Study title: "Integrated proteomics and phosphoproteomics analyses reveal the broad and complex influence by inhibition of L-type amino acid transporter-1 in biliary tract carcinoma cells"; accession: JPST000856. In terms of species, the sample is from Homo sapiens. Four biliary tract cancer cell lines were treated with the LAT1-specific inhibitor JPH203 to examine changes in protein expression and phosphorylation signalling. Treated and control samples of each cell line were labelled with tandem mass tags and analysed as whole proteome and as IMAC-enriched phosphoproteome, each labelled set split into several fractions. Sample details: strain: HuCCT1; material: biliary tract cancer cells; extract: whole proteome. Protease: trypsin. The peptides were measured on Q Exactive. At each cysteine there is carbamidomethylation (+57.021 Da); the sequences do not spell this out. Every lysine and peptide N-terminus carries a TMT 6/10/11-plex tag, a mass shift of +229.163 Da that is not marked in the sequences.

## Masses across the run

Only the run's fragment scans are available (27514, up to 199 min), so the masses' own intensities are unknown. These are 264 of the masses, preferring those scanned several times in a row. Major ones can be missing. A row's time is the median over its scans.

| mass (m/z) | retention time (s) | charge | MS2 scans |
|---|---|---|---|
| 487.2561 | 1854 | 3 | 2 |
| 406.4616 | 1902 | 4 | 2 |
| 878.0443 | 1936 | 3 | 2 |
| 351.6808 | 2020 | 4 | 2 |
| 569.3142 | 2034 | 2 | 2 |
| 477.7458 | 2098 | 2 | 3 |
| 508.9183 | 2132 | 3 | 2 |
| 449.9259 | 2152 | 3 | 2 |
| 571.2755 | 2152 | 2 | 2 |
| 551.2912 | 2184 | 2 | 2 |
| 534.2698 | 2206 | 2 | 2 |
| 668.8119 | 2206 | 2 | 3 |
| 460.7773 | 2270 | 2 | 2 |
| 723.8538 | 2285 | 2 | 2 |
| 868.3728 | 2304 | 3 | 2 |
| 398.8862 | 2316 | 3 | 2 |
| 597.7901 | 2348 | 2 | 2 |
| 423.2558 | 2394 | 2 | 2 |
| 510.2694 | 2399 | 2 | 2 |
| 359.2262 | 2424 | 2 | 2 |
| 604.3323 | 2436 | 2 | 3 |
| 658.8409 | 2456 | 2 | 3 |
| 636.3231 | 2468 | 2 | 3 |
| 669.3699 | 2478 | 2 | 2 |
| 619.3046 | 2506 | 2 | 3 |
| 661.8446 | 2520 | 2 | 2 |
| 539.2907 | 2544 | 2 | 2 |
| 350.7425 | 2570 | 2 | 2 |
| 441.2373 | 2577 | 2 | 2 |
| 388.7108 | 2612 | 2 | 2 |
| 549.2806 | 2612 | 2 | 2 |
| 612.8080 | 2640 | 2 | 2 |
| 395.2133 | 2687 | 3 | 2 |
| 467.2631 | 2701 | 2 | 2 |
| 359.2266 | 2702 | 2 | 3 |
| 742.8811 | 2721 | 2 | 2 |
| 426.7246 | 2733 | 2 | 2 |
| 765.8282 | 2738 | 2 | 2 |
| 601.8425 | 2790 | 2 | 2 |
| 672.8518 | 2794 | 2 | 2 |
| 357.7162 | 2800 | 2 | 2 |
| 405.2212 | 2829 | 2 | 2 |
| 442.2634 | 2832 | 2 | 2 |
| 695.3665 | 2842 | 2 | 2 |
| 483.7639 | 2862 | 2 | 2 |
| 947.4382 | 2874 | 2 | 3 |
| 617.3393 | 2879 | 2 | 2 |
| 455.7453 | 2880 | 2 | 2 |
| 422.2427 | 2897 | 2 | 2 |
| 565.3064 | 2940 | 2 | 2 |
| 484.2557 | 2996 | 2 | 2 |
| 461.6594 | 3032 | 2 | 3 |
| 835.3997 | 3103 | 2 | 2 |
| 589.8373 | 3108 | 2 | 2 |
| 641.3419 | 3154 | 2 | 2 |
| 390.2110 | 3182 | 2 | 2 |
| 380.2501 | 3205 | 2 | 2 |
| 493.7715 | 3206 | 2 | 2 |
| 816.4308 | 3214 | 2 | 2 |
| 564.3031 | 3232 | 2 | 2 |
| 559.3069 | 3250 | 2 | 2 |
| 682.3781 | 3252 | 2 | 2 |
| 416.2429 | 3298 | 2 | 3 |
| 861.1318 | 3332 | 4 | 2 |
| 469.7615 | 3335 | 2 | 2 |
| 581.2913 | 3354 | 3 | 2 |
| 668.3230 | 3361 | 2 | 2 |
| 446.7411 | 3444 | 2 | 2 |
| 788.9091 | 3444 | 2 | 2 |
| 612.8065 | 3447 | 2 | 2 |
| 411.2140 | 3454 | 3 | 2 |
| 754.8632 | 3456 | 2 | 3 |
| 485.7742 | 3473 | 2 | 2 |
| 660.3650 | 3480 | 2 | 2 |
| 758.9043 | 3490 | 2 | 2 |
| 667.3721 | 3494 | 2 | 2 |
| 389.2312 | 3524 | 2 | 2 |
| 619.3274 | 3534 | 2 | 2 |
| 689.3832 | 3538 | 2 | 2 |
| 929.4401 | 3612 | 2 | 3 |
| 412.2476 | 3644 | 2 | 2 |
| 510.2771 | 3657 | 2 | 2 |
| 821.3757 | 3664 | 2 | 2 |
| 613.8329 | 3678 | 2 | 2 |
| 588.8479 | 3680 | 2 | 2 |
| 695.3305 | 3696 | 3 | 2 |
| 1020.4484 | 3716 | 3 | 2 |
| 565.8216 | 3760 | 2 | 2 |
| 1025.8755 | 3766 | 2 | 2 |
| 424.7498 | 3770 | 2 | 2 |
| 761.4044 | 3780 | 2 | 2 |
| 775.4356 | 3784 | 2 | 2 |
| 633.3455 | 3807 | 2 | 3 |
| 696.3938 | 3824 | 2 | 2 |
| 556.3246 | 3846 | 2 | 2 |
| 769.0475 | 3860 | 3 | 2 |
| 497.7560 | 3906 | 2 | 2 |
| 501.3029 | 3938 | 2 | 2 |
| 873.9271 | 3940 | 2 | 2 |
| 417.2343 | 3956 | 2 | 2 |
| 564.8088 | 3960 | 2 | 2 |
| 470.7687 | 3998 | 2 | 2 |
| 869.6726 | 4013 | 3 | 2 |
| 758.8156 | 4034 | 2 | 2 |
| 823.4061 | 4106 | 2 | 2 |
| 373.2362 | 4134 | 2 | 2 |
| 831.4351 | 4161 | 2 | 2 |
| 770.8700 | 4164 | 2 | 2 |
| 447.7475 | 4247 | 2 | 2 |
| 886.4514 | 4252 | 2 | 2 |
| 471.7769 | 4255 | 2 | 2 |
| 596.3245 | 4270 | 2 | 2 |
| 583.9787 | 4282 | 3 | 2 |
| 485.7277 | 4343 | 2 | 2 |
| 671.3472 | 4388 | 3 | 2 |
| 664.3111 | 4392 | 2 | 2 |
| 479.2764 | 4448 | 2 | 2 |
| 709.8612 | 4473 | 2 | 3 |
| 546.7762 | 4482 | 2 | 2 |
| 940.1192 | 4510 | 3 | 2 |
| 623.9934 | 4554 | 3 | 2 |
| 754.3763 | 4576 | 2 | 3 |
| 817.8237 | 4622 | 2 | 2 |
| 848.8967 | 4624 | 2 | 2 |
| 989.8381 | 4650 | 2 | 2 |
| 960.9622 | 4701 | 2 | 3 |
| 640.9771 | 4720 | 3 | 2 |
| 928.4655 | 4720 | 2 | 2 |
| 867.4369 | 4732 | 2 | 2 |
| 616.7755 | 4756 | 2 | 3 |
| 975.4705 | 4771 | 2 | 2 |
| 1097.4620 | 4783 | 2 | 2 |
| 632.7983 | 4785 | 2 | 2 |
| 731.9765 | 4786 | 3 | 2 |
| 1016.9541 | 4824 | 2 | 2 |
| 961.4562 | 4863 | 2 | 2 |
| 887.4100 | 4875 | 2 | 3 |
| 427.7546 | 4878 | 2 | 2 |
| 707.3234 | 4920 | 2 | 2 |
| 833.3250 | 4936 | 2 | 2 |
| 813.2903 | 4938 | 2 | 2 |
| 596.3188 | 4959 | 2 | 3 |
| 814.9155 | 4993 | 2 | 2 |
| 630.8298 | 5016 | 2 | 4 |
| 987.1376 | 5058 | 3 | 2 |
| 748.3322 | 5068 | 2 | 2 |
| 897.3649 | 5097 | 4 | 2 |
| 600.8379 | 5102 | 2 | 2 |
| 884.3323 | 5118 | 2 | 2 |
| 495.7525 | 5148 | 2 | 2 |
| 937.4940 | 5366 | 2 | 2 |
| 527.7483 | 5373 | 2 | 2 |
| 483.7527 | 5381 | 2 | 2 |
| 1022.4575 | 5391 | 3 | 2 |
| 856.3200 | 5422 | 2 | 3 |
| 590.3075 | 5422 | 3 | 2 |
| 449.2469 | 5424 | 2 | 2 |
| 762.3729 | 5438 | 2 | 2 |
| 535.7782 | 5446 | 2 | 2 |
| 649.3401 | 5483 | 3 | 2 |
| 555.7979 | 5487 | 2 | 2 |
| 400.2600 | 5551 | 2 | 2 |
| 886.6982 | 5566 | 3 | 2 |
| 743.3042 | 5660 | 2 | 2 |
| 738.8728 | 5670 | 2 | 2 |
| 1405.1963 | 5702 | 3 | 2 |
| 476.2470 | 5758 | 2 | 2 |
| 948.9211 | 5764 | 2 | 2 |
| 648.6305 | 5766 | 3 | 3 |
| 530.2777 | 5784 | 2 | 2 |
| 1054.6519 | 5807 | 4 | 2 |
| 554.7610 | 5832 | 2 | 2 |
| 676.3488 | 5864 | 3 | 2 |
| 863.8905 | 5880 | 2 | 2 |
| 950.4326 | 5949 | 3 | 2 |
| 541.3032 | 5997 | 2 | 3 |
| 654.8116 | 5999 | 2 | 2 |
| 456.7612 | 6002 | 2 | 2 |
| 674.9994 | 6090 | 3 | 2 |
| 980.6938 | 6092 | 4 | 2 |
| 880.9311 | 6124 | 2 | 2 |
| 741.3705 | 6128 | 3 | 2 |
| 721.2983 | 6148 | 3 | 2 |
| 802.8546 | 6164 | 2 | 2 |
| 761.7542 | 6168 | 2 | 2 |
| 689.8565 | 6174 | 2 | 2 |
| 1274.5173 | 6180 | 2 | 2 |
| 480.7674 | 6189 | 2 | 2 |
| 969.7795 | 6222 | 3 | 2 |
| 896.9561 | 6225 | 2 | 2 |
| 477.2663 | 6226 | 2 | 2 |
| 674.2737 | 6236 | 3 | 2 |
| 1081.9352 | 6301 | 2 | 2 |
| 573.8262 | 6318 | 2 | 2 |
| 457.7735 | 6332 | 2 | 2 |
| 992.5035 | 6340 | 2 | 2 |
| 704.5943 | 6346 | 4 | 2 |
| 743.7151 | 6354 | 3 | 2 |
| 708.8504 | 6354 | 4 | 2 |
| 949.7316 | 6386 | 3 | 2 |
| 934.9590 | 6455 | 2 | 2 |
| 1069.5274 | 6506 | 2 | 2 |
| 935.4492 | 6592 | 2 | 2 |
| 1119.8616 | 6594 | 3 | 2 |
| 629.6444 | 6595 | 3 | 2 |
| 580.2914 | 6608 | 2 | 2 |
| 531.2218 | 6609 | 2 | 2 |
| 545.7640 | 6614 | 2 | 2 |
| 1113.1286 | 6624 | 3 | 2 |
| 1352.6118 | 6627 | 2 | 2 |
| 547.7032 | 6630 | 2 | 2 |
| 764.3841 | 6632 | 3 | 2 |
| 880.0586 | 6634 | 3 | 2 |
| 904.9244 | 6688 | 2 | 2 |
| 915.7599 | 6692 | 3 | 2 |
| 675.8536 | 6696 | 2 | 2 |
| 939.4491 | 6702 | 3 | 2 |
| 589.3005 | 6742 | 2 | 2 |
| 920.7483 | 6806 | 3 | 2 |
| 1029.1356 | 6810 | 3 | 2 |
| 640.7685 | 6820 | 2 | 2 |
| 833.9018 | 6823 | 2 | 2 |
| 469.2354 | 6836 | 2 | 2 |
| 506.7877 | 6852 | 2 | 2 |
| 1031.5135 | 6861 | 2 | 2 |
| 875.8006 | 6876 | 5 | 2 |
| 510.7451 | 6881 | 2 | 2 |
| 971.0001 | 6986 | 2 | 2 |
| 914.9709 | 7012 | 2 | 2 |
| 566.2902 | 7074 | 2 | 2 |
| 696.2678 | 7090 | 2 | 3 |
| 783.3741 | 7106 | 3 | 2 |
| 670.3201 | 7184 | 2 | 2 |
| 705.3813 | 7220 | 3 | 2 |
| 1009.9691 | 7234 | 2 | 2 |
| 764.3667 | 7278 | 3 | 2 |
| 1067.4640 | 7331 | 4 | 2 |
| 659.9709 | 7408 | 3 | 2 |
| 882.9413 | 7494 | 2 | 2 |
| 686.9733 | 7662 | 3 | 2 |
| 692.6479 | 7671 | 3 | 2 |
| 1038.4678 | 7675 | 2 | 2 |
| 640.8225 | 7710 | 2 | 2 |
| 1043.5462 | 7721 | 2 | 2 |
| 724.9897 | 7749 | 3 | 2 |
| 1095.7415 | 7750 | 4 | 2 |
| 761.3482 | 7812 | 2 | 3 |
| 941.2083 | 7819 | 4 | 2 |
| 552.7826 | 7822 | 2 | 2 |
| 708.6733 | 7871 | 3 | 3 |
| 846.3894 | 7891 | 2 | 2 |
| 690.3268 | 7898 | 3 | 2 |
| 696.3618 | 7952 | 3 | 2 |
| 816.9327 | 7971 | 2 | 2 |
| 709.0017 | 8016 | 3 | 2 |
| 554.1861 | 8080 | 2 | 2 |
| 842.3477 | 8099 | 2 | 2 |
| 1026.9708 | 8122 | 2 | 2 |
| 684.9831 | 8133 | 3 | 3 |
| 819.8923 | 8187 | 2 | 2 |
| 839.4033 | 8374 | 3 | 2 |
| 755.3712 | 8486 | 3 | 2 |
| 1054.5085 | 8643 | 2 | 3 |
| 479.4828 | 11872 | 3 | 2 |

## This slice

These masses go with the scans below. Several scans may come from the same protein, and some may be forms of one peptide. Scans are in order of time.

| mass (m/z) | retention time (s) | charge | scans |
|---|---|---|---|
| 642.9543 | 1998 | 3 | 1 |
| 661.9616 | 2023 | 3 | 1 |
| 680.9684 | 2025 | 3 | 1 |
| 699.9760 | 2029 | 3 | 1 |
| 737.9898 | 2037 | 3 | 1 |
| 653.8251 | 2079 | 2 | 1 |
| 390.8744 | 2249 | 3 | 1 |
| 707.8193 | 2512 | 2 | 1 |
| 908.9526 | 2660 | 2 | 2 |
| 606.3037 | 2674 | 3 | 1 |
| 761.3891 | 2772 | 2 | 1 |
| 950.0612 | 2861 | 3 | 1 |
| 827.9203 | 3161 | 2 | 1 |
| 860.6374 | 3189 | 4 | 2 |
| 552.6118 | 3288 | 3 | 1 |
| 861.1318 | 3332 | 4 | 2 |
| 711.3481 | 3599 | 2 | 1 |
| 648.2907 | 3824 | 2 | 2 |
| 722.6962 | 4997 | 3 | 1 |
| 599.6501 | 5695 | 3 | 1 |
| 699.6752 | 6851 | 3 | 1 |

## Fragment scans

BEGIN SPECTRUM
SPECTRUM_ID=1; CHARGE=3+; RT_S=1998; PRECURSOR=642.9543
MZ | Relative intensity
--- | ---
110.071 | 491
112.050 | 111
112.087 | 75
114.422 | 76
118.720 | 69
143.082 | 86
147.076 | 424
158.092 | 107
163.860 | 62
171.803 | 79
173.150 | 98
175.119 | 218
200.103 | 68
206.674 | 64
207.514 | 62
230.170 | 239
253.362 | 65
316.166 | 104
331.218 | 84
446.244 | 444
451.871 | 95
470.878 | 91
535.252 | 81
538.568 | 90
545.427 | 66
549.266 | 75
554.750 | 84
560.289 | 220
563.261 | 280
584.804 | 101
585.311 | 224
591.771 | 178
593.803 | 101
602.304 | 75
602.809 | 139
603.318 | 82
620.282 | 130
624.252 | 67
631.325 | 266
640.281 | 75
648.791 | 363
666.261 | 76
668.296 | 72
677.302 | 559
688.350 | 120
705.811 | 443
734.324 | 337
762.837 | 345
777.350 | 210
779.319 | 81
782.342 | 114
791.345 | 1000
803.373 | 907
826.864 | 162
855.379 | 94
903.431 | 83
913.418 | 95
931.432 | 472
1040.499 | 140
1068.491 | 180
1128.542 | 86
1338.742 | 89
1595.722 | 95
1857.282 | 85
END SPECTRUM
Putative peptide: TDNAGDQHGGGGGGGGGAGAAG
ID confidence: 0.99
From: Heterogeneous nuclear ribonucleoprotein L (HNRNPL, P14866)
Ions assigned: 110.07 -> imm. H | 143.08 -> int AA | 147.08 -> y2 | 200.10 -> y3-H2O | 230.17 -> intact tag | 331.22 -> b1 | 446.24 -> b2 | 554.75 -> b9-NH3^2+ | 560.29 -> b3 | 563.26 -> b9^2+ | 591.77 -> b10^2+ | 620.28 -> b11^2+ | 631.33 -> b4 | 640.28 -> b12-NH3^2+ | 648.79 -> b12^2+ | 668.30 -> b13-H2O^2+ | 677.30 -> b13^2+ | 688.35 -> b5 | 705.81 -> b14^2+ | 734.32 -> b15^2+ | 762.84 -> b16^2+ | 782.34 -> b17-H2O^2+ | 791.35 -> b17^2+ | 803.37 -> b6 | 826.86 -> b18^2+ | 855.38 -> b19^2+ | 903.43 -> a7 | 913.42 -> b7-H2O | 931.43 -> b7 | 1040.50 -> a8 | 1068.49 -> b8

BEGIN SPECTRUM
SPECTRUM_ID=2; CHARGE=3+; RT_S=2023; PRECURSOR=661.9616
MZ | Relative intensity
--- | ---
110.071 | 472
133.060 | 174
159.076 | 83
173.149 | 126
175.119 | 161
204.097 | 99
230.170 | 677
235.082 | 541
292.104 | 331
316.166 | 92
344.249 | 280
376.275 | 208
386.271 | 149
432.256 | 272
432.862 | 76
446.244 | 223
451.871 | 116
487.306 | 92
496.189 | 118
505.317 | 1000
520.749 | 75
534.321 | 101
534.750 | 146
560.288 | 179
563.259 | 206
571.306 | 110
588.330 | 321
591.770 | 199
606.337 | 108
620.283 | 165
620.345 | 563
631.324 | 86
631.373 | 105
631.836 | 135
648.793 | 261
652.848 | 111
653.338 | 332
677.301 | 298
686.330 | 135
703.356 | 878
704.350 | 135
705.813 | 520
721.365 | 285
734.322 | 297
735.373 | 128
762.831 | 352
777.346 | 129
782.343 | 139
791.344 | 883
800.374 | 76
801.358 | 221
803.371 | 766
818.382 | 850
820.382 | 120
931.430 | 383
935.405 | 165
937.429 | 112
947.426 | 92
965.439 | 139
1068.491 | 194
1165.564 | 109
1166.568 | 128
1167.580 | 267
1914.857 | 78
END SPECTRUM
Against scan 1, the neutral mass is about 57.02 Da heavier. Shared peaks include scan 1's b10^2+, b11^2+, b12^2+, b13^2+, b14^2+, b15^2+, b16^2+ and b17^2+. Moved by the same mass: scan 1's y2 to 204.10 (y3 here).
Putative peptide: TDNAGDQHGGGGGGGGGAGAAGG
ID confidence: 0.99
From: Heterogeneous nuclear ribonucleoprotein L (HNRNPL, P14866)
Ions assigned: 110.07 -> imm. H | 133.06 -> y2 | 204.10 -> y3 | 230.17 -> intact tag | 446.24 -> b2 | 534.75 -> b8^2+ | 560.29 -> b3 | 563.26 -> b9^2+ | 591.77 -> b10^2+ | 620.28 -> b11^2+ | 631.32 -> b4 | 648.79 -> b12^2+ | 677.30 -> b13^2+ | 705.81 -> b14^2+ | 734.32 -> b15^2+ | 762.83 -> b16^2+ | 782.34 -> b17-H2O^2+ | 791.34 -> b17^2+ | 803.37 -> b6 | 931.43 -> b7 | 1068.49 -> b8

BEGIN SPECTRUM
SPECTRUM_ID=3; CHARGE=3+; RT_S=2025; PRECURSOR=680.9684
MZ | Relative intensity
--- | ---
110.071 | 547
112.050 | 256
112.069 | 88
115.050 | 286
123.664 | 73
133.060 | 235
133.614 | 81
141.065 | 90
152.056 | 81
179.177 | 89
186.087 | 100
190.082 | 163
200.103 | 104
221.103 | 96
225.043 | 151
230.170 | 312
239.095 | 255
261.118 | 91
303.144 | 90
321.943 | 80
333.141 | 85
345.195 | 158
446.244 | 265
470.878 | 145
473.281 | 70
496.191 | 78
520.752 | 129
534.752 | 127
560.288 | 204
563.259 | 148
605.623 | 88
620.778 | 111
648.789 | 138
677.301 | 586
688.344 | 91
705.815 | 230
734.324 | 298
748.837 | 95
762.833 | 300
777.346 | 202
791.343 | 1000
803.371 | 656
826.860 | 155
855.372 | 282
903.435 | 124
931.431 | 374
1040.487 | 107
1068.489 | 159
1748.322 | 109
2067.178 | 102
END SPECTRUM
Relative to scan 2, the neutral mass is about 57.02 Da heavier. The peaks in common include that scan's b9^2+, b12^2+, b13^2+, b14^2+, b15^2+, b16^2+, b17^2+ and y2. Moved by the same mass: that scan's b4 to 688.34 (b5 here), y3 to 261.12 (y4 here).
Putative peptide: TDNAGDQHGGGGGGGGGAGAAGGG
ID confidence: 0.99
From: Heterogeneous nuclear ribonucleoprotein L (HNRNPL, P14866)
Ions assigned: 110.07 -> imm. H | 115.05 -> y2-H2O | 133.06 -> y2 | 186.09 -> int NA | 190.08 -> y3 | 200.10 -> int AGA | 230.17 -> intact tag | 261.12 -> y4 | 446.24 -> b2 | 534.75 -> b8^2+ | 560.29 -> b3 | 563.26 -> b9^2+ | 648.79 -> b12^2+ | 677.30 -> b13^2+ | 688.34 -> b5 | 705.82 -> b14^2+ | 734.32 -> b15^2+ | 762.83 -> b16^2+ | 791.34 -> b17^2+ | 803.37 -> b6 | 826.86 -> b18^2+ | 855.37 -> b19^2+ | 903.44 -> a7 | 931.43 -> b7 | 1040.49 -> a8 | 1068.49 -> b8

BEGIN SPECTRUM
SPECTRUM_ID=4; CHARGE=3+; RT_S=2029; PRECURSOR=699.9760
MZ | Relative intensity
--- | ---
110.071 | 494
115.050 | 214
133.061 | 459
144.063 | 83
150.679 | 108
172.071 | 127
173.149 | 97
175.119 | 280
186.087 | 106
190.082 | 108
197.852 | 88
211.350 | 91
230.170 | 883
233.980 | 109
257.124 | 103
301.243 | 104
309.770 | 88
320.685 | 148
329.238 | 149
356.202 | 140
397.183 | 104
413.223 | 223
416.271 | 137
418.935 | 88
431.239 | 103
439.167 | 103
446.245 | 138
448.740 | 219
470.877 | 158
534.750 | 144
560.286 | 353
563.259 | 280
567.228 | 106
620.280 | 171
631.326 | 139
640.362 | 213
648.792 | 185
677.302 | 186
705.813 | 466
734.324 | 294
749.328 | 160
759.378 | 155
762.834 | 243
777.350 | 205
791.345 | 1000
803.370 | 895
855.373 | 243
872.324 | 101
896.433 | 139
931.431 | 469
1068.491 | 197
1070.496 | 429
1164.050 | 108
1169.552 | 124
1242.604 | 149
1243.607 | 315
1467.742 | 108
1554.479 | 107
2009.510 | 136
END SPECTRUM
Compared with scan 3, this peptide measures about 57.02 Da heavier. Shared peaks include scan 3's b13^2+, b14^2+, b15^2+, b16^2+, b17^2+, b19^2+, y2 and y3.
Putative peptide: TDNAGDQHGGGGGGGGGAGAAGGGG
ID confidence: 0.99
From: Heterogeneous nuclear ribonucleoprotein L (HNRNPL, P14866)
Ions assigned: 110.07 -> imm. H | 115.05 -> y2-H2O | 133.06 -> y2 | 172.07 -> y3-H2O | 186.09 -> int NA | 190.08 -> y3 | 230.17 -> intact tag | 257.12 -> int GAGA | 446.25 -> b2 | 534.75 -> b8^2+ | 560.29 -> b3 | 563.26 -> b9^2+ | 620.28 -> b11^2+ | 631.33 -> b4 | 648.79 -> b12^2+ | 677.30 -> b13^2+ | 705.81 -> b14^2+ | 734.32 -> b15^2+ | 762.83 -> b16^2+ | 791.35 -> b17^2+ | 803.37 -> b6 | 855.37 -> b19^2+ | 931.43 -> b7 | 1068.49 -> b8

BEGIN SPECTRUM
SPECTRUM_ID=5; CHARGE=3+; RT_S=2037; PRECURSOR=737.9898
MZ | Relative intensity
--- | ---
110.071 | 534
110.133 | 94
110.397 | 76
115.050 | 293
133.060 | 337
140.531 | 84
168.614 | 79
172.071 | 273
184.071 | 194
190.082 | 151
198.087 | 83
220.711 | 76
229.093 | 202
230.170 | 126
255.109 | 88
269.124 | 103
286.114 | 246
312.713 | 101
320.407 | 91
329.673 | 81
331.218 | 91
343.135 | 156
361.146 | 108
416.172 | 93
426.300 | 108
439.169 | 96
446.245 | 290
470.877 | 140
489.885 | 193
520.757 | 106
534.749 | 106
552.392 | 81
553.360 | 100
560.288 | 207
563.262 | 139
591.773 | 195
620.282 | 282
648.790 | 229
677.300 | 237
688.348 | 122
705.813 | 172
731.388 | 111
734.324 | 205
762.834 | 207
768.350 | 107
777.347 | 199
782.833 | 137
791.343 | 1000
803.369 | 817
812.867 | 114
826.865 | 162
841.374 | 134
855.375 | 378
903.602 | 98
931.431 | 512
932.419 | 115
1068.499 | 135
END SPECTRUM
Against scan 4, this peptide measures about 114.04 Da heavier. The peaks in common include that scan's b13^2+, b14^2+, b15^2+, b16^2+, b17^2+, b19^2+, y2 and y3.
Putative peptide: TDNAGDQHGGGGGGGGGAGAAGGGGGG
ID confidence: 0.99
From: Heterogeneous nuclear ribonucleoprotein L (HNRNPL, P14866)
Ions assigned: 110.07 -> imm. H | 115.05 -> y2-H2O | 133.06 -> y2 | 172.07 -> y3-H2O | 190.08 -> y3 | 229.09 -> y4-H2O | 230.17 -> intact tag | 331.22 -> b1 | 361.15 -> y6 | 446.25 -> b2 | 534.75 -> b8^2+ | 560.29 -> b3 | 563.26 -> b9^2+ | 591.77 -> b10^2+ | 620.28 -> b11^2+ | 648.79 -> b12^2+ | 677.30 -> b13^2+ | 688.35 -> b5 | 705.81 -> b14^2+ | 734.32 -> b15^2+ | 762.83 -> b16^2+ | 782.83 -> b17-NH3^2+ | 791.34 -> b17^2+ | 803.37 -> b6 | 826.87 -> b18^2+ | 855.38 -> b19^2+ | 931.43 -> b7 | 1068.50 -> b8

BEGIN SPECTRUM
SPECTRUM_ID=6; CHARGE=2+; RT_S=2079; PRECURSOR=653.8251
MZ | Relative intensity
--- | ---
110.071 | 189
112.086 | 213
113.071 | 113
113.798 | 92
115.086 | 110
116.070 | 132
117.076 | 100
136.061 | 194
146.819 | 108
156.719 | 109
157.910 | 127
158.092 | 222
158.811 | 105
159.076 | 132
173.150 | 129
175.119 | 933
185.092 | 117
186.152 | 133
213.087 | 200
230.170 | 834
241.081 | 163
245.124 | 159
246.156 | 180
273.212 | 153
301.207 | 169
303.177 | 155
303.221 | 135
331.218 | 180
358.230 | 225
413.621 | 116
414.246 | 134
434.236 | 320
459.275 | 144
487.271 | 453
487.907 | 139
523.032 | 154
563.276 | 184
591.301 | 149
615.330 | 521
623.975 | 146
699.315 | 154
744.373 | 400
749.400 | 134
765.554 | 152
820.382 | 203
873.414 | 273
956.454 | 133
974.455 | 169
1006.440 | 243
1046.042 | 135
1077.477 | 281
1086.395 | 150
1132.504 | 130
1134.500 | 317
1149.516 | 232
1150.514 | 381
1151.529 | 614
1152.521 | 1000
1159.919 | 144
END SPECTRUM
Putative peptide: AGEQQ(+0.98)ETASR
ID confidence: 0.98
From: Nuclear mitotic apparatus protein 1 (NUMA1, Q14980)
Ions assigned: 112.09 -> imm. R-NH3 | 158.09 -> y1-NH3 | 175.12 -> y1 | 230.17 -> intact tag | 245.12 -> y2-NH3 | 273.21 -> a1 | 301.21 -> b1 | 358.23 -> b2 | 434.24 -> y4 | 459.28 -> a3 | 487.27 -> b3 | 563.28 -> y5 | 615.33 -> b4 | 744.37 -> b5 | 820.38 -> y7 | 873.41 -> b6 | 956.45 -> b7-H2O | 974.46 -> b7 | 1006.44 -> y9

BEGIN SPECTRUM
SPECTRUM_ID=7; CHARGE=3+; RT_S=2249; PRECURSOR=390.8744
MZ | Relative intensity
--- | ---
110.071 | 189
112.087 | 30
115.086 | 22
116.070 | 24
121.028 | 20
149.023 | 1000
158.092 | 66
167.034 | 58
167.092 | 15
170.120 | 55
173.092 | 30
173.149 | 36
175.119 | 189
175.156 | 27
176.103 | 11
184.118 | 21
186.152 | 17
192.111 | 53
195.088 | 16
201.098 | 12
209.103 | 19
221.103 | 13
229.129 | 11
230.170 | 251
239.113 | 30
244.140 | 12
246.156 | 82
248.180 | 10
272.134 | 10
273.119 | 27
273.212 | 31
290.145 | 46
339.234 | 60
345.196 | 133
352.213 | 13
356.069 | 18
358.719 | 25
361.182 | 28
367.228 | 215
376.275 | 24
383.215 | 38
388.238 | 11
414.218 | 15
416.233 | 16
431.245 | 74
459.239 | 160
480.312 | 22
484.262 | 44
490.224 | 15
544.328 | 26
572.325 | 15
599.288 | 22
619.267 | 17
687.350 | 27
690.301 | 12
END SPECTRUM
Putative peptide: N(+0.98)NIDTHAR
ID confidence: 0.95
From: Nardilysin (NRDC, O43847)
Ions assigned: 110.07 -> imm. H | 112.09 -> imm. R-NH3 | 158.09 -> y1-NH3 | 175.12 -> y1 | 192.11 -> y3^2+ | 229.13 -> y2-NH3 | 230.17 -> intact tag | 246.16 -> y2 | 345.20 -> b1 | 383.22 -> y3 | 431.25 -> a2 | 459.24 -> b2 | 484.26 -> y4 | 544.33 -> a3 | 572.33 -> b3 | 599.29 -> y5 | 687.35 -> b4

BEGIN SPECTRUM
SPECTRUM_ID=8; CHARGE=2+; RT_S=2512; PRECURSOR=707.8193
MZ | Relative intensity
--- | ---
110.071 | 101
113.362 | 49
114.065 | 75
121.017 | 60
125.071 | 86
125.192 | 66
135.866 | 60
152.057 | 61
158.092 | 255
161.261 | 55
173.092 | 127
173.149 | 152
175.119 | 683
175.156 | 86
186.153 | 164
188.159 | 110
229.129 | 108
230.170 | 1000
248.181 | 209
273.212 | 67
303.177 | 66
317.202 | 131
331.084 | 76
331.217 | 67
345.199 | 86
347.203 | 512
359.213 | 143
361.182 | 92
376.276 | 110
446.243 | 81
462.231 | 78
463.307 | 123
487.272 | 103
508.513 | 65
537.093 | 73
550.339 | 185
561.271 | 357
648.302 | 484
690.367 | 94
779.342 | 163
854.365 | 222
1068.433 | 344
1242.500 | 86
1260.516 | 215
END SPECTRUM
Putative peptide: SQ(+0.98)DSMSSDTAR
ID confidence: 0.99
From: DNA replication licensing factor MCM3 (MCM3, P25205)
Ions assigned: 158.09 -> y1-NH3 | 173.09 -> int TA | 175.12 -> y1 | 229.13 -> y2-NH3 | 230.17 -> intact tag | 317.20 -> b1 | 347.20 -> y3 | 446.24 -> b2 | 462.23 -> y4 | 561.27 -> b3 | 648.30 -> b4 | 779.34 -> b5 | 854.37 -> y8 | 1068.43 -> b8

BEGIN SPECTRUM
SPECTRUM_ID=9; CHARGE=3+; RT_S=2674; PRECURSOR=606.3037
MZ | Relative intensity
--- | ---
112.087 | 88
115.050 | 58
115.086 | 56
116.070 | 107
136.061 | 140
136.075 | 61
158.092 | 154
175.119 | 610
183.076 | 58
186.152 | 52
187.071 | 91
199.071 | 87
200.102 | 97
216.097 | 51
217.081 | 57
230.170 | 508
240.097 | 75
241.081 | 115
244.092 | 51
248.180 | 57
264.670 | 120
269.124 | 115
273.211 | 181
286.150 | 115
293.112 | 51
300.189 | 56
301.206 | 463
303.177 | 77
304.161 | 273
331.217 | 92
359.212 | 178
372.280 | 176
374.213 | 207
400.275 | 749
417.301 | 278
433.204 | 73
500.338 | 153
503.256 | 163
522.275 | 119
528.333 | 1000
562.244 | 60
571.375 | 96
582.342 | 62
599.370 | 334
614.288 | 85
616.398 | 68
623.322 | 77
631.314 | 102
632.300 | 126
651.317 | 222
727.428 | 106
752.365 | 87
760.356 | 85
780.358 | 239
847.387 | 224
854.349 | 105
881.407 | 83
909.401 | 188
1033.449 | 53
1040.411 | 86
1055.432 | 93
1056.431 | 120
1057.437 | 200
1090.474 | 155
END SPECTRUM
Putative peptide: AVQAQGGESQ(+0.98)QEAQR
ID confidence: 0.55
Other contenders: AVQAQGGESQQ(+0.98)EAQR (0.45)
The site of the modification is ambiguous.
From: Nuclear mitotic apparatus protein 1 (NUMA1, Q14980)
Ions assigned under the best match: 112.09 -> imm. R-NH3 | 115.05 -> int GG | 158.09 -> y1-NH3 | 175.12 -> y1 | 187.07 -> int GE | 199.07 -> int ES-H2O | 200.10 -> int QA | 217.08 -> int ES | 230.17 -> intact tag | 244.09 -> int GGE | 273.21 -> a1 | 286.15 -> y2-NH3 | 301.21 -> b1 | 303.18 -> y2 | 372.28 -> a2 | 374.21 -> y3 | 400.28 -> b2 | 500.34 -> a3 | 503.26 -> y4 | 528.33 -> b3 | 571.38 -> a4 | 582.34 -> b4-NH3 | 599.37 -> b4 | 614.29 -> y5-NH3 | 631.31 -> y5 | 727.43 -> b5 | 760.36 -> y6 | 847.39 -> y7 | 1033.45 -> y9 | 1090.47 -> y10

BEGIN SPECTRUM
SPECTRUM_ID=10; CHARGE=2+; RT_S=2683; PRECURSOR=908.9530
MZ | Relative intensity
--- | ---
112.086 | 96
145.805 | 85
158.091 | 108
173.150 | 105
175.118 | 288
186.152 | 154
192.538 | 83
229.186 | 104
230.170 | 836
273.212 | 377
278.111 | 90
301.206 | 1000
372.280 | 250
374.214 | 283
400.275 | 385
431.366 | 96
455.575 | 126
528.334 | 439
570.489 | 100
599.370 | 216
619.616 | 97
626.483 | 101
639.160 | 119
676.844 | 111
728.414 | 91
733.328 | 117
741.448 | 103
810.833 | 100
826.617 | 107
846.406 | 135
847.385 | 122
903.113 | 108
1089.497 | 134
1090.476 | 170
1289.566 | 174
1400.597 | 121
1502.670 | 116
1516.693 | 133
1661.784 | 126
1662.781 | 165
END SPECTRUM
Putative peptide: AVQAQ(+0.98)GGESQQEAQR
ID confidence: 0.90
From: Nuclear mitotic apparatus protein 1 (NUMA1, Q14980)
Ions assigned: 112.09 -> imm. R-NH3 | 158.09 -> y1-NH3 | 175.12 -> y1 | 230.17 -> intact tag | 273.21 -> a1 | 301.21 -> b1 | 372.28 -> a2 | 374.21 -> y3 | 400.28 -> b2 | 528.33 -> b3 | 599.37 -> b4 | 728.41 -> b5 | 846.41 -> y7 | 1089.50 -> y10 | 1289.57 -> y12 | 1400.60 -> y13-NH3 | 1516.69 -> y14

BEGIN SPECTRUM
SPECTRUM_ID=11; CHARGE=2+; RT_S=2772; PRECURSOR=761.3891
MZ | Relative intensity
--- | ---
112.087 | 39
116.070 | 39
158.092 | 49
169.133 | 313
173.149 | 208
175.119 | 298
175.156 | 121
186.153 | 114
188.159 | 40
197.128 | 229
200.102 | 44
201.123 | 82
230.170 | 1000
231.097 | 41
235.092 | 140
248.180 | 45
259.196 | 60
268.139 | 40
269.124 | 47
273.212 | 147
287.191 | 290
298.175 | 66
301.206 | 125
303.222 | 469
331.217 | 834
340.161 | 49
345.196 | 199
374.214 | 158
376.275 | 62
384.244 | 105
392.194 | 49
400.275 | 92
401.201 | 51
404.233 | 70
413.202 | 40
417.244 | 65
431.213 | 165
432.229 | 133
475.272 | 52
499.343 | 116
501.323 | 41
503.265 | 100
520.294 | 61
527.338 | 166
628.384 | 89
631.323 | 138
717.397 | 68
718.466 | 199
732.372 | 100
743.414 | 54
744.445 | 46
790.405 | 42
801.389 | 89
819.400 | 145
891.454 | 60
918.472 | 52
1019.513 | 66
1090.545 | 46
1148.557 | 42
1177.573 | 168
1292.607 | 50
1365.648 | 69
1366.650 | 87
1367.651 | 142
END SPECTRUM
Putative peptide: DSAQTSVTQ(+0.98)AQR
ID confidence: 0.90
From: Nuclear mitotic apparatus protein 1 (NUMA1, Q14980)
Ions assigned: 112.09 -> imm. R-NH3 | 158.09 -> y1-NH3 | 175.12 -> y1 | 230.17 -> intact tag | 345.20 -> b1 | 374.21 -> y3 | 401.20 -> int VTQ(+0.98)A | 404.23 -> a2 | 432.23 -> b2 | 475.27 -> a3 | 503.27 -> b3 | 631.32 -> b4 | 732.37 -> b5 | 790.41 -> y7 | 801.39 -> b6-H2O | 819.40 -> b6 | 891.45 -> y8 | 918.47 -> b7 | 1019.51 -> b8 | 1090.55 -> y10 | 1148.56 -> b9 | 1177.57 -> y11

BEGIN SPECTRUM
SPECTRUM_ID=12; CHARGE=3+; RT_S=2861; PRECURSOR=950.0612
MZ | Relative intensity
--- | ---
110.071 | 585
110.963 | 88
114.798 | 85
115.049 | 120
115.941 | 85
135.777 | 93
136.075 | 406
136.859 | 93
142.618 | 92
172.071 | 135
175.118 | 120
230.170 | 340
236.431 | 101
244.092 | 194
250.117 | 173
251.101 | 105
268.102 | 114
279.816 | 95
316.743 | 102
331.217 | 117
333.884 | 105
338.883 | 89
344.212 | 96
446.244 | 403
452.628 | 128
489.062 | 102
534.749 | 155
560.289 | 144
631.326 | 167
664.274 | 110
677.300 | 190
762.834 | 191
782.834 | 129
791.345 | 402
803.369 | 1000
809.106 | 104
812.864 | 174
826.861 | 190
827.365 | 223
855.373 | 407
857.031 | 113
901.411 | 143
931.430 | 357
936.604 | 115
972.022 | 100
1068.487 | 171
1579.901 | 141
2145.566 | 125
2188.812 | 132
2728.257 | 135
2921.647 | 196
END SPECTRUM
Compared with scan 5, the neutral mass is about 636.21 Da heavier. Recurring here: that scan's b7, b8, b8^2+, b13^2+, b16^2+, b17^2+, b18^2+ and b19^2+.
Putative peptide: TDNAGDQHGGGGGGGGGAGAAGGGGGGENYDD
ID confidence: 0.90
From: Heterogeneous nuclear ribonucleoprotein L (HNRNPL, P14866)
Ions assigned: 110.07 -> imm. H | 115.05 -> int GG | 136.08 -> imm. Y | 172.07 -> int GGG | 230.17 -> intact tag | 244.09 -> int DQ | 331.22 -> b1 | 446.24 -> b2 | 534.75 -> b8^2+ | 560.29 -> b3 | 631.33 -> b4 | 677.30 -> b13^2+ | 762.83 -> b16^2+ | 782.83 -> b17-NH3^2+ | 791.35 -> b17^2+ | 803.37 -> b6 | 826.86 -> b18^2+ | 827.37 -> b18^2+ M+1 | 855.37 -> b19^2+ | 931.43 -> b7 | 1068.49 -> b8

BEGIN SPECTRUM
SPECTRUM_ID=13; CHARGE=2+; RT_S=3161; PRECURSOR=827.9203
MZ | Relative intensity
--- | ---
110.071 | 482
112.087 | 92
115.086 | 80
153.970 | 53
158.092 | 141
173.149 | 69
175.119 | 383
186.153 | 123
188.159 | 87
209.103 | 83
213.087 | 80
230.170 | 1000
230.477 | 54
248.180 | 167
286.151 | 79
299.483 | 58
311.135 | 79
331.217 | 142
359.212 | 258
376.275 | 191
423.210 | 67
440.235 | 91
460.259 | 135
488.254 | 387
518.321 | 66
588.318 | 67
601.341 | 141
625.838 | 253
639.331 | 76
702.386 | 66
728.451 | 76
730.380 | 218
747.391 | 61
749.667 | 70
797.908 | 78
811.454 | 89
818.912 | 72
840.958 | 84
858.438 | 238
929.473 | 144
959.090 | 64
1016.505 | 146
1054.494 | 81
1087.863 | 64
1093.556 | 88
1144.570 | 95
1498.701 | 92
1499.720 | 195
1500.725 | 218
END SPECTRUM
Putative peptide: EELEQASQAHGAR
ID confidence: 0.99
From: Nuclear mitotic apparatus protein 1 (NUMA1, Q14980)
Ions assigned: 110.07 -> imm. H | 112.09 -> imm. R-NH3 | 158.09 -> y1-NH3 | 175.12 -> y1 | 209.10 -> int AH | 230.17 -> intact tag | 286.15 -> y3-NH3 | 331.22 -> a1 | 359.21 -> b1 | 423.21 -> y4-NH3 | 440.24 -> y4 | 460.26 -> a2 | 488.25 -> b2 | 601.34 -> b3 | 639.33 -> y6 | 702.39 -> a4 | 730.38 -> b4 | 818.91 -> prec-H2O^2+ | 858.44 -> b5 | 929.47 -> b6 | 1016.51 -> b7 | 1054.49 -> y10 | 1144.57 -> b8

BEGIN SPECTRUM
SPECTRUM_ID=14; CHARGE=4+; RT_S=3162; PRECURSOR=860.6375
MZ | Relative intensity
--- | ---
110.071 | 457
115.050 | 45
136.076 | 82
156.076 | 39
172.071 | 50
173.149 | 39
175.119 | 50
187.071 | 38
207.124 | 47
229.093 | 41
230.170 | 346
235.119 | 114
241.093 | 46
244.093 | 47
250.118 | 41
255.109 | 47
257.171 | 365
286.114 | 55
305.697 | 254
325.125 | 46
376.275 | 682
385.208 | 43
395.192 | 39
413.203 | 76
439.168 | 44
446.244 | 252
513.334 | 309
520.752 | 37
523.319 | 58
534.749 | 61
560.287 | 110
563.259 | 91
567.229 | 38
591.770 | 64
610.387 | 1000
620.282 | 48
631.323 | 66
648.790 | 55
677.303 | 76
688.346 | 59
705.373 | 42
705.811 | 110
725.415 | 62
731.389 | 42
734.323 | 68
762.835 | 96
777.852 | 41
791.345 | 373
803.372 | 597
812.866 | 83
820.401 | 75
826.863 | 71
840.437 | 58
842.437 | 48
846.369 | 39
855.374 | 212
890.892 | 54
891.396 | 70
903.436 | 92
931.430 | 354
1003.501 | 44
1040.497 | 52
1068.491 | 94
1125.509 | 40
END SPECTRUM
Against scan 12, this peptide measures about 591.36 Da heavier. Shared peaks include scan 12's b7, b8, b8^2+, b13^2+, b16^2+, b17^2+, b18^2+ and b19^2+.
Putative peptide: TDNAGDQHGGGGGGGGGAGAAGGGGGGENYDDPHK
ID confidence: 0.99
From: Heterogeneous nuclear ribonucleoprotein L (HNRNPL, P14866)
Ions assigned: 110.07 -> imm. H | 115.05 -> int GG | 136.08 -> imm. Y | 172.07 -> int GGG | 187.07 -> int GE | 207.12 -> int PH-CO | 229.09 -> int GGGG | 230.17 -> intact tag | 235.12 -> int PH | 244.09 -> int DQ | 257.17 -> y2^2+ | 305.70 -> y3^2+ | 376.28 -> y1 | 446.24 -> b2 | 513.33 -> y2 | 534.75 -> b8^2+ | 560.29 -> b3 | 563.26 -> b9^2+ | 591.77 -> b10^2+ | 610.39 -> y3 | 620.28 -> b11^2+ | 631.32 -> b4 | 648.79 -> b12^2+ | 677.30 -> b13^2+ | 688.35 -> b5 | 705.81 -> b14^2+ | 725.42 -> y4 | 734.32 -> b15^2+ | 762.84 -> b16^2+ | 791.35 -> b17^2+ | 803.37 -> b6 | 826.86 -> b18^2+ | 840.44 -> y5 | 846.37 -> b19-H2O^2+ | 855.37 -> b19^2+ | 890.89 -> b20^2+ | 891.40 -> b20^2+ M+1 | 903.44 -> a7 | 931.43 -> b7 | 1003.50 -> y6 | 1040.50 -> a8 | 1068.49 -> b8 | 1125.51 -> b9

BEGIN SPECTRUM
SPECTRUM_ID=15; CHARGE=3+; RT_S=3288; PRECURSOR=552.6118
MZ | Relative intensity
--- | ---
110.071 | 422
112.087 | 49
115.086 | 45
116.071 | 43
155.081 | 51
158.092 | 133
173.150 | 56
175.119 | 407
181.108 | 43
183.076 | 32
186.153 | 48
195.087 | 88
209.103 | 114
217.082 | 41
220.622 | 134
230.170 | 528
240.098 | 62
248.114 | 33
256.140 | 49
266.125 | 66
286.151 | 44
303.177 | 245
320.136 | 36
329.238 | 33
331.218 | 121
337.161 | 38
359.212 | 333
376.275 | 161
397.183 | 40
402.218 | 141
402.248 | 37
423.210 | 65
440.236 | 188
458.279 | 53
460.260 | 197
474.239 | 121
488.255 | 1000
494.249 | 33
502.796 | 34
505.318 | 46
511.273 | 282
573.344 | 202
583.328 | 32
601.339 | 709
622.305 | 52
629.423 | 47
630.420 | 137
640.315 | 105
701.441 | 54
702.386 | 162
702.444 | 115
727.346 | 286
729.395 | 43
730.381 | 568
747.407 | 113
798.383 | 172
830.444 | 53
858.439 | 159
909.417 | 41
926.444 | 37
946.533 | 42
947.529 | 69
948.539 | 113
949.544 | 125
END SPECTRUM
Against scan 13, the neutral mass is about 0.99 Da heavier. Recurring here: scan 13's b1, b2, b3, b4, b5, y1 and y4. Moved by the same mass: scan 13's y6 to 640.32.
Putative peptide: EELEQASQ(+0.98)AHGAR
ID confidence: 0.99
From: Nuclear mitotic apparatus protein 1 (NUMA1, Q14980)
Ions assigned: 110.07 -> imm. H | 112.09 -> imm. R-NH3 | 158.09 -> y1-NH3 | 175.12 -> y1 | 181.11 -> int AH-CO | 195.09 -> int HG | 209.10 -> int AH | 217.08 -> int SQ(+0.98) | 220.62 -> y4^2+ | 230.17 -> intact tag | 256.14 -> y5^2+ | 266.13 -> int AHG | 286.15 -> y3-NH3 | 303.18 -> y3 | 331.22 -> a1 | 337.16 -> int AHGA | 359.21 -> b1 | 423.21 -> y4-NH3 | 440.24 -> y4 | 460.26 -> a2 | 488.26 -> b2 | 494.25 -> y5-NH3 | 511.27 -> y5 | 573.34 -> a3 | 583.33 -> b3-H2O | 601.34 -> b3 | 640.32 -> y6 | 702.39 -> a4 | 727.35 -> y7 | 730.38 -> b4 | 798.38 -> y8 | 830.44 -> a5 | 858.44 -> b5 | 909.42 -> y9-NH3 | 926.44 -> y9

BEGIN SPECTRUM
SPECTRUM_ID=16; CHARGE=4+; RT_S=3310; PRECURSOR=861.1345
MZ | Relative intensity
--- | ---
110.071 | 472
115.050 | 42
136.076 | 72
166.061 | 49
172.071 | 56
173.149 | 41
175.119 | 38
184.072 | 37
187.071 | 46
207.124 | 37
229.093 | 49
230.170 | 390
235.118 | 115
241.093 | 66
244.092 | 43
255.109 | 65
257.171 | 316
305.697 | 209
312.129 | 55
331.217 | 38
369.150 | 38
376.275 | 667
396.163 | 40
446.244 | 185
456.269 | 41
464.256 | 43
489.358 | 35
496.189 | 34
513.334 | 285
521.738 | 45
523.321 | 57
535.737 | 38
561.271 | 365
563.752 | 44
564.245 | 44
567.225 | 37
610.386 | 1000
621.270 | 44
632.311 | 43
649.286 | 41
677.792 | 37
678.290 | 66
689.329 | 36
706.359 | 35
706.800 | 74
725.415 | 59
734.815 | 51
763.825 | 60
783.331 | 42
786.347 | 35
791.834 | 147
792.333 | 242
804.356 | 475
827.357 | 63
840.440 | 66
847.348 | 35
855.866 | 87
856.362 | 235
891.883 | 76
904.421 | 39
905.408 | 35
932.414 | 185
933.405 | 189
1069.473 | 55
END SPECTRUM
Putative peptide: TDN(+0.98)AGDQHGGGGGGGGGAGAAGGGGGGENYDDPHK with an M+1 precursor
ID confidence: 0.90
From: Heterogeneous nuclear ribonucleoprotein L (HNRNPL, P14866)
Ions assigned: 110.07 -> imm. H | 115.05 -> int GG | 136.08 -> imm. Y | 172.07 -> int GGG | 187.07 -> int N(+0.98)A | 207.12 -> int PH-CO | 229.09 -> int GGGG | 230.17 -> intact tag | 235.12 -> int PH | 244.09 -> int DQ | 257.17 -> y2^2+ | 305.70 -> y3^2+ | 331.22 -> b1 | 376.28 -> y1 | 446.24 -> b2 | 513.33 -> y2 | 561.27 -> b3 | 563.75 -> b9^2+ | 610.39 -> y3 | 632.31 -> b4 | 649.29 -> b12^2+ | 677.79 -> b13^2+ | 678.29 -> b13^2+ M+1 | 689.33 -> b5 | 725.42 -> y4 | 734.82 -> b15^2+ | 786.35 -> b6-H2O | 791.83 -> b17^2+ | 792.33 -> b17^2+ M+1 | 804.36 -> b6 | 827.36 -> b18^2+ | 840.44 -> y5 | 847.35 -> b19-NH3^2+ | 855.87 -> b19^2+ | 856.36 -> b19^2+ M+1 | 904.42 -> a7 | 932.41 -> b7 | 1069.47 -> b8

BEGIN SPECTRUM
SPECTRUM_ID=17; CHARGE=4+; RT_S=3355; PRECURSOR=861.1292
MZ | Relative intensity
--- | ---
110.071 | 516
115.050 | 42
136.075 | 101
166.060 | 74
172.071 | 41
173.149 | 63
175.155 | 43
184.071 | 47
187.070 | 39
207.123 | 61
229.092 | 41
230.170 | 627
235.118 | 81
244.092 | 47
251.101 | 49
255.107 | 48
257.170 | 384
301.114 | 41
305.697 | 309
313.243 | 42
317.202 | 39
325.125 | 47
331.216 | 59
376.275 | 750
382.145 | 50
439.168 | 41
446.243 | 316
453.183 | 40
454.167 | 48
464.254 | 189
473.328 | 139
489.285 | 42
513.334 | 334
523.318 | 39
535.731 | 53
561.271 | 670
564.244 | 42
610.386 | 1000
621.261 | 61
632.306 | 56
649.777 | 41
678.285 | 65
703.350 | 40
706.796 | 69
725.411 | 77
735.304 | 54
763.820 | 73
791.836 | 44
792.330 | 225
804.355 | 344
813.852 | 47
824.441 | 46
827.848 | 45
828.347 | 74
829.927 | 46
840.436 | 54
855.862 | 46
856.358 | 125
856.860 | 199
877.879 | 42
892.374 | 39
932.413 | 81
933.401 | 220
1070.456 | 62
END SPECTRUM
Relative to scan 14, the neutral mass is about 1.97 Da heavier. Shared peaks include that scan's b2, y1, y2, y2^2+, y3, y3^2+, y4 and y5. Moved by the same mass, divided by the ion's charge: that scan's b7 to 933.40, b8 to 1070.46, b8^2+ to 535.73, b9^2+ to 564.24, b11^2+ to 621.26.
Putative peptide: TDN(+0.98)AGDQ(+0.98)HGGGGGGGGGAGAAGGGGGGENYDDPHK
ID confidence: 0.99
From: Heterogeneous nuclear ribonucleoprotein L (HNRNPL, P14866)
Ions assigned: 110.07 -> imm. H | 115.05 -> int GG | 136.08 -> imm. Y | 172.07 -> int GGG | 187.07 -> int N(+0.98)A | 207.12 -> int PH-CO | 229.09 -> int GGGG | 230.17 -> intact tag | 235.12 -> int PH | 244.09 -> int EN | 257.17 -> y2^2+ | 301.11 -> int GEN | 305.70 -> y3^2+ | 331.22 -> b1 | 376.28 -> y1 | 446.24 -> b2 | 513.33 -> y2 | 535.73 -> b8^2+ | 561.27 -> b3 | 564.24 -> b9^2+ | 610.39 -> y3 | 621.26 -> b11^2+ | 632.31 -> b4 | 649.78 -> b12^2+ | 678.29 -> b13^2+ | 706.80 -> b14^2+ | 725.41 -> y4 | 735.30 -> b15^2+ | 763.82 -> b16^2+ | 792.33 -> b17^2+ | 804.36 -> b6 | 827.85 -> b18^2+ | 828.35 -> b18^2+ M+1 | 840.44 -> y5 | 856.36 -> b19^2+ | 856.86 -> b19^2+ M+1 | 933.40 -> b7 | 1070.46 -> b8

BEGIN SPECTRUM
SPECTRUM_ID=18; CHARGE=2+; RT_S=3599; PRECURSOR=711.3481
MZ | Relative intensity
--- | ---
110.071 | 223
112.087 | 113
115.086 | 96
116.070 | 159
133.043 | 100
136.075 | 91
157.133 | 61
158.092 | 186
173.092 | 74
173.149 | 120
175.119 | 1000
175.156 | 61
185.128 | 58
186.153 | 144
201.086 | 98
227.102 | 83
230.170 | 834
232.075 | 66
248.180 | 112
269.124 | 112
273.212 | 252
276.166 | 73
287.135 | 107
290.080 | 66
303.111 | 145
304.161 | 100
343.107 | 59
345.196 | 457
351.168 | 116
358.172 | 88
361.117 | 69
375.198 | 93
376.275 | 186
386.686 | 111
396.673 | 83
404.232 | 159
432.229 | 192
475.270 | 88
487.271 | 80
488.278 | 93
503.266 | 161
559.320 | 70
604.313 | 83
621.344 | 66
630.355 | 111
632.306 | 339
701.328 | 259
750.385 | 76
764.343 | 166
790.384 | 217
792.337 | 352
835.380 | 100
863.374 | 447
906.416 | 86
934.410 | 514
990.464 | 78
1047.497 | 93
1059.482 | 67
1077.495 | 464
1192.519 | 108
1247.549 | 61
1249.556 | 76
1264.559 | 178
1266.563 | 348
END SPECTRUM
Putative peptide: DSAQ(+0.98)CAAIAER
ID confidence: 0.99
From: NudC domain-containing protein 1 (NUDCD1, Q96RS6)
Ions assigned: 112.09 -> imm. R-NH3 | 133.04 -> imm. C(cam) | 157.13 -> int AI-CO | 158.09 -> y1-NH3 | 173.09 -> int AQ(+0.98)-CO | 175.12 -> y1 | 185.13 -> int AI | 201.09 -> int AQ(+0.98) | 230.17 -> intact tag | 232.08 -> int CA | 287.14 -> y2-NH3 | 290.08 -> int Q(+0.98)C | 303.11 -> int CAA | 304.16 -> y2 | 345.20 -> b1 | 358.17 -> y3-NH3 | 361.12 -> int AQ(+0.98)C | 375.20 -> y3 | 386.69 -> y7-H2O^2+ | 404.23 -> a2 | 432.23 -> b2 | 475.27 -> a3 | 488.28 -> y4 | 503.27 -> b3 | 559.32 -> y5 | 604.31 -> a4 | 630.36 -> y6 | 632.31 -> b4 | 764.34 -> a5 | 790.38 -> y7 | 792.34 -> b5 | 835.38 -> a6 | 863.37 -> b6 | 906.42 -> a7 | 934.41 -> b7 | 990.46 -> y9 | 1047.50 -> b8 | 1059.48 -> y10-H2O | 1077.50 -> y10

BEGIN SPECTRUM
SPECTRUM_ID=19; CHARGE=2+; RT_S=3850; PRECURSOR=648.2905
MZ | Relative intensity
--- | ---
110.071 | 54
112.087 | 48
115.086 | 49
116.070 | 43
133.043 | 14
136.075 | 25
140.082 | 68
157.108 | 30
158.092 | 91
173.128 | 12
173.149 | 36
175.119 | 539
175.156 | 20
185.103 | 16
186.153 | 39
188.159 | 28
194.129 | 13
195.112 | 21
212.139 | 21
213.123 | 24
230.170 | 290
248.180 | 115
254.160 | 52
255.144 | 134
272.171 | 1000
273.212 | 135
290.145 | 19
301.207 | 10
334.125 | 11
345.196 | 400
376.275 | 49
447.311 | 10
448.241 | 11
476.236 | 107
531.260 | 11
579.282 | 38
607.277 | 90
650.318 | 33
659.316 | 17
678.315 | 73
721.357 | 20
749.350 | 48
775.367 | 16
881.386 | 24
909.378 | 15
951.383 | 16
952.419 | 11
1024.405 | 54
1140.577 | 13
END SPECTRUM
Putative peptide: N(+0.98)MMAACDPR
ID confidence: 0.99
From: Tubulin beta-4B chain (TUBB4B, P68371) (or a close relative)
Ions assigned: 112.09 -> imm. R-NH3 | 133.04 -> imm. C(cam) | 157.11 -> y1-H2O | 158.09 -> y1-NH3 | 175.12 -> y1 | 230.17 -> intact tag | 254.16 -> y2-H2O | 255.14 -> y2-NH3 | 272.17 -> y2 | 334.13 -> int MMA | 345.20 -> b1 | 448.24 -> a2 | 476.24 -> b2 | 579.28 -> a3 | 607.28 -> b3 | 650.32 -> a4 | 678.32 -> b4 | 721.36 -> a5 | 749.35 -> b5 | 881.39 -> a6 | 909.38 -> b6 | 951.38 -> y8 | 1024.41 -> b7

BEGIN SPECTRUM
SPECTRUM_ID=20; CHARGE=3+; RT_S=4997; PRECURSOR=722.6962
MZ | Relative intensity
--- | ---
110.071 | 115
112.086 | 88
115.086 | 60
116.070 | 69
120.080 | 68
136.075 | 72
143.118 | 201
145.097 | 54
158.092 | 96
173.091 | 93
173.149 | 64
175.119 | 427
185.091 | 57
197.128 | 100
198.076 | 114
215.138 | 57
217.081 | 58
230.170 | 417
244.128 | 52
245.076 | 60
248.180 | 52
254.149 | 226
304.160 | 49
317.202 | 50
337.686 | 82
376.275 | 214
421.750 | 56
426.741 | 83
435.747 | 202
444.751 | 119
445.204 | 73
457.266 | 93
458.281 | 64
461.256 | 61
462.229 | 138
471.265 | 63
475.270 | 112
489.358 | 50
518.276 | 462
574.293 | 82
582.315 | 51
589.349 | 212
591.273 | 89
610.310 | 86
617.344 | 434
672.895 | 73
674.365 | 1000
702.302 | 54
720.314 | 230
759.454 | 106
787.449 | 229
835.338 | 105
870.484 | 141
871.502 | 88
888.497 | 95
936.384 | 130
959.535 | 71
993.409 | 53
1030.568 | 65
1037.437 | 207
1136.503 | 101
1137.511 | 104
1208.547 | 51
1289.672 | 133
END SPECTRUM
Putative peptide: GSSGVGLTAAVTTDQ(+0.98)ETGER
ID confidence: 0.99
From: DNA replication licensing factor MCM3 (MCM3, P25205)
Ions assigned: 112.09 -> imm. R-NH3 | 145.10 -> int TA-CO | 158.09 -> y1-NH3 | 173.09 -> int TA | 175.12 -> y1 | 197.13 -> int LT-H2O | 215.14 -> int LT | 217.08 -> int TD | 230.17 -> intact tag | 244.13 -> int SGV | 245.08 -> int DQ(+0.98) | 304.16 -> y2 | 445.20 -> y4-NH3 | 461.26 -> b3 | 462.23 -> y4 | 518.28 -> b4 | 589.35 -> a5 | 591.27 -> y5 | 617.34 -> b5 | 674.37 -> b6 | 702.30 -> y6-H2O | 720.31 -> y6 | 759.45 -> a7 | 787.45 -> b7 | 835.34 -> y7 | 870.48 -> b8-H2O | 888.50 -> b8 | 936.38 -> y8 | 959.54 -> b9 | 1030.57 -> b10 | 1037.44 -> y9 | 1136.50 -> y10 | 1137.51 -> y10 M+1

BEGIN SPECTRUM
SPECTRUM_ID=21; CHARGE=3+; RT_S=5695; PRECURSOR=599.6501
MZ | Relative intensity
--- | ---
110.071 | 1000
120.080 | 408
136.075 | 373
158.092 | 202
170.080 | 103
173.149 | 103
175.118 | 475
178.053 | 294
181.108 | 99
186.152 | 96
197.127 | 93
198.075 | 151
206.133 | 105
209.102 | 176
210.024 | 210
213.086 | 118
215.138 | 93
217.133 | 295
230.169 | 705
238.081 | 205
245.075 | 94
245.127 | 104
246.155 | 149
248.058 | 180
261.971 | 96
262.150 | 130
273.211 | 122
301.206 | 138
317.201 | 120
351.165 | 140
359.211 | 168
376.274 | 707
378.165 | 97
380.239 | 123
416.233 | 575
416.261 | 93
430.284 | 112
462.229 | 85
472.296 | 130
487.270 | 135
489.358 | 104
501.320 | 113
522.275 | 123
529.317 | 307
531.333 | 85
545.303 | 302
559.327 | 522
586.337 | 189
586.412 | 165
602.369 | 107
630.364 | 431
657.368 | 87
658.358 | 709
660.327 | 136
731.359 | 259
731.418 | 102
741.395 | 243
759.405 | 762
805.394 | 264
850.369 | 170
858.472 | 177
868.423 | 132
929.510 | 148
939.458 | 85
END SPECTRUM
Putative peptide: SLEAQ(+0.98)VAHADQ(+0.98)QLR
ID confidence: 0.90
Other contenders: SLEAQ(+0.98)VAHADQQ(+0.98)LR (0.05)
The site of the modification is ambiguous.
From: Nuclear mitotic apparatus protein 1 (NUMA1, Q14980)
Ions assigned under the best match: 110.07 -> imm. H | 158.09 -> y1-NH3 | 175.12 -> y1 | 230.17 -> intact tag | 317.20 -> b1 | 416.26 -> y3 | 430.28 -> b2 | 531.33 -> a3 | 545.30 -> y4 | 559.33 -> b3 | 602.37 -> a4 | 630.36 -> b4 | 660.33 -> y5 | 731.36 -> y6 | 741.40 -> b5-H2O | 759.41 -> b5 | 858.47 -> b6 | 868.42 -> y7 | 929.51 -> b7 | 939.46 -> y8

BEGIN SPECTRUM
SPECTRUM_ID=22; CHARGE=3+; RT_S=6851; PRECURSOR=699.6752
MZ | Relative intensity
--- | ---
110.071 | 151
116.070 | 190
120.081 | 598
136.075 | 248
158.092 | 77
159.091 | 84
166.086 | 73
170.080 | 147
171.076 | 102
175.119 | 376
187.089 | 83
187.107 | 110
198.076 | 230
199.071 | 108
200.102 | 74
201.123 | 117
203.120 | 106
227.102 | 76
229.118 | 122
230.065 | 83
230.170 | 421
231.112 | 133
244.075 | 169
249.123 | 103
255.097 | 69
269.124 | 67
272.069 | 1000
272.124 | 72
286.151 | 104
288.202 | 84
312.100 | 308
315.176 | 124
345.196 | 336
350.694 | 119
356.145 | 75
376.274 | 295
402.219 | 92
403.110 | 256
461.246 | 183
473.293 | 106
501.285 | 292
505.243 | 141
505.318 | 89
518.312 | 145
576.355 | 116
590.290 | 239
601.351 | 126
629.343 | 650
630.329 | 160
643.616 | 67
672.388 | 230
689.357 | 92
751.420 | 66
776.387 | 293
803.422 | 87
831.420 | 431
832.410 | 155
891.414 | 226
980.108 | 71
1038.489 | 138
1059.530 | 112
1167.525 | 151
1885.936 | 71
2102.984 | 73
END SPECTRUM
Putative peptide: N(+0.98)GVQAMVEFDSVQ(+0.98)SAQR
ID confidence: 0.98
From: Heterogeneous nuclear ribonucleoprotein L (HNRNPL, P14866)
Ions assigned: 120.08 -> imm. F | 158.09 -> y1-NH3 | 175.12 -> y1 | 230.17 -> intact tag | 286.15 -> y2-NH3 | 345.20 -> b1 | 402.22 -> b2 | 461.25 -> y4 | 473.29 -> a3 | 501.29 -> b3 | 590.29 -> y5 | 601.35 -> a4 | 629.34 -> b4 | 689.36 -> y6 | 776.39 -> y7 | 803.42 -> a6 | 831.42 -> b6 | 891.41 -> y8 | 1038.49 -> y9 | 1059.53 -> b8 | 1167.53 -> y10

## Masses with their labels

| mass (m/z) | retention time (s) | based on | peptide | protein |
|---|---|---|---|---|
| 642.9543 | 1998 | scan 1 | TDNAGDQHGGGGGGGGGAGAAG | HNRNPL |
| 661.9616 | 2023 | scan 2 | TDNAGDQHGGGGGGGGGAGAAGG | HNRNPL |
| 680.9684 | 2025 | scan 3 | TDNAGDQHGGGGGGGGGAGAAGGG | HNRNPL |
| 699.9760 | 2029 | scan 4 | TDNAGDQHGGGGGGGGGAGAAGGGG | HNRNPL |
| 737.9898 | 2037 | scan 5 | TDNAGDQHGGGGGGGGGAGAAGGGGGG | HNRNPL |
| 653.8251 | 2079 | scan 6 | AGEQQ(+0.98)ETASR | NUMA1 |
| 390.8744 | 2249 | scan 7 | N(+0.98)NIDTHAR | NRDC |
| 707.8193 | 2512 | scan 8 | SQ(+0.98)DSMSSDTAR | MCM3 |
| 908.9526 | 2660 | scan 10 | AVQAQ(+0.98)GGESQQEAQR | NUMA1 |
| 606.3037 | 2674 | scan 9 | AVQAQGGESQ(+0.98)QEAQR (site uncertain) | NUMA1 |
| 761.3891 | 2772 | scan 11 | DSAQTSVTQ(+0.98)AQR | NUMA1 |
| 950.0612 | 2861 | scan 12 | TDNAGDQHGGGGGGGGGAGAAGGGGGGENYDD | HNRNPL |
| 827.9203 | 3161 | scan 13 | EELEQASQAHGAR | NUMA1 |
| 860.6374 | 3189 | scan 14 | TDNAGDQHGGGGGGGGGAGAAGGGGGGENYDDPHK | HNRNPL |
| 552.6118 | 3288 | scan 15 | EELEQASQ(+0.98)AHGAR | NUMA1 |
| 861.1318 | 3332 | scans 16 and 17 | TDN(+0.98)AGDQ(+0.98)HGGGGGGGGGAGAAGGGGGGENYDDPHK | HNRNPL |
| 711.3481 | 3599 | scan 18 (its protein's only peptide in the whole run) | DSAQ(+0.98)CAAIAER | NUDCD1 (rests on one peptide) |
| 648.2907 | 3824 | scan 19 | N(+0.98)MMAACDPR | TUBB4B (or a close relative) |
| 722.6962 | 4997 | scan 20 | GSSGVGLTAAVTTDQ(+0.98)ETGER | MCM3 |
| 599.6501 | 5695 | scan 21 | SLEAQ(+0.98)VAHADQ(+0.98)QLR (site uncertain) | NUMA1 |
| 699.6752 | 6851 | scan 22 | N(+0.98)GVQAMVEFDSVQ(+0.98)SAQR | HNRNPL |

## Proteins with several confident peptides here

- Scans 1, 2, 3, 4, 5, 12, 14, 16, 17 and 22: 8 peptides of Heterogeneous nuclear ribonucleoprotein L (HNRNPL, P14866). These scans cover residues 63-97 and 230-246 of its 589 residues.
- Scans 6, 9, 10, 11, 13, 15 and 21: 5 peptides of Nuclear mitotic apparatus protein 1 (NUMA1, Q14980). These scans cover residues 483-495, 632-643, 926-935, 1574-1588 and 1682-1695 of its 2115 residues.
- Scans 8 and 20: 2 peptides of DNA replication licensing factor MCM3 (MCM3, P25205). These scans cover residues 372-391 and 599-609 of its 808 residues.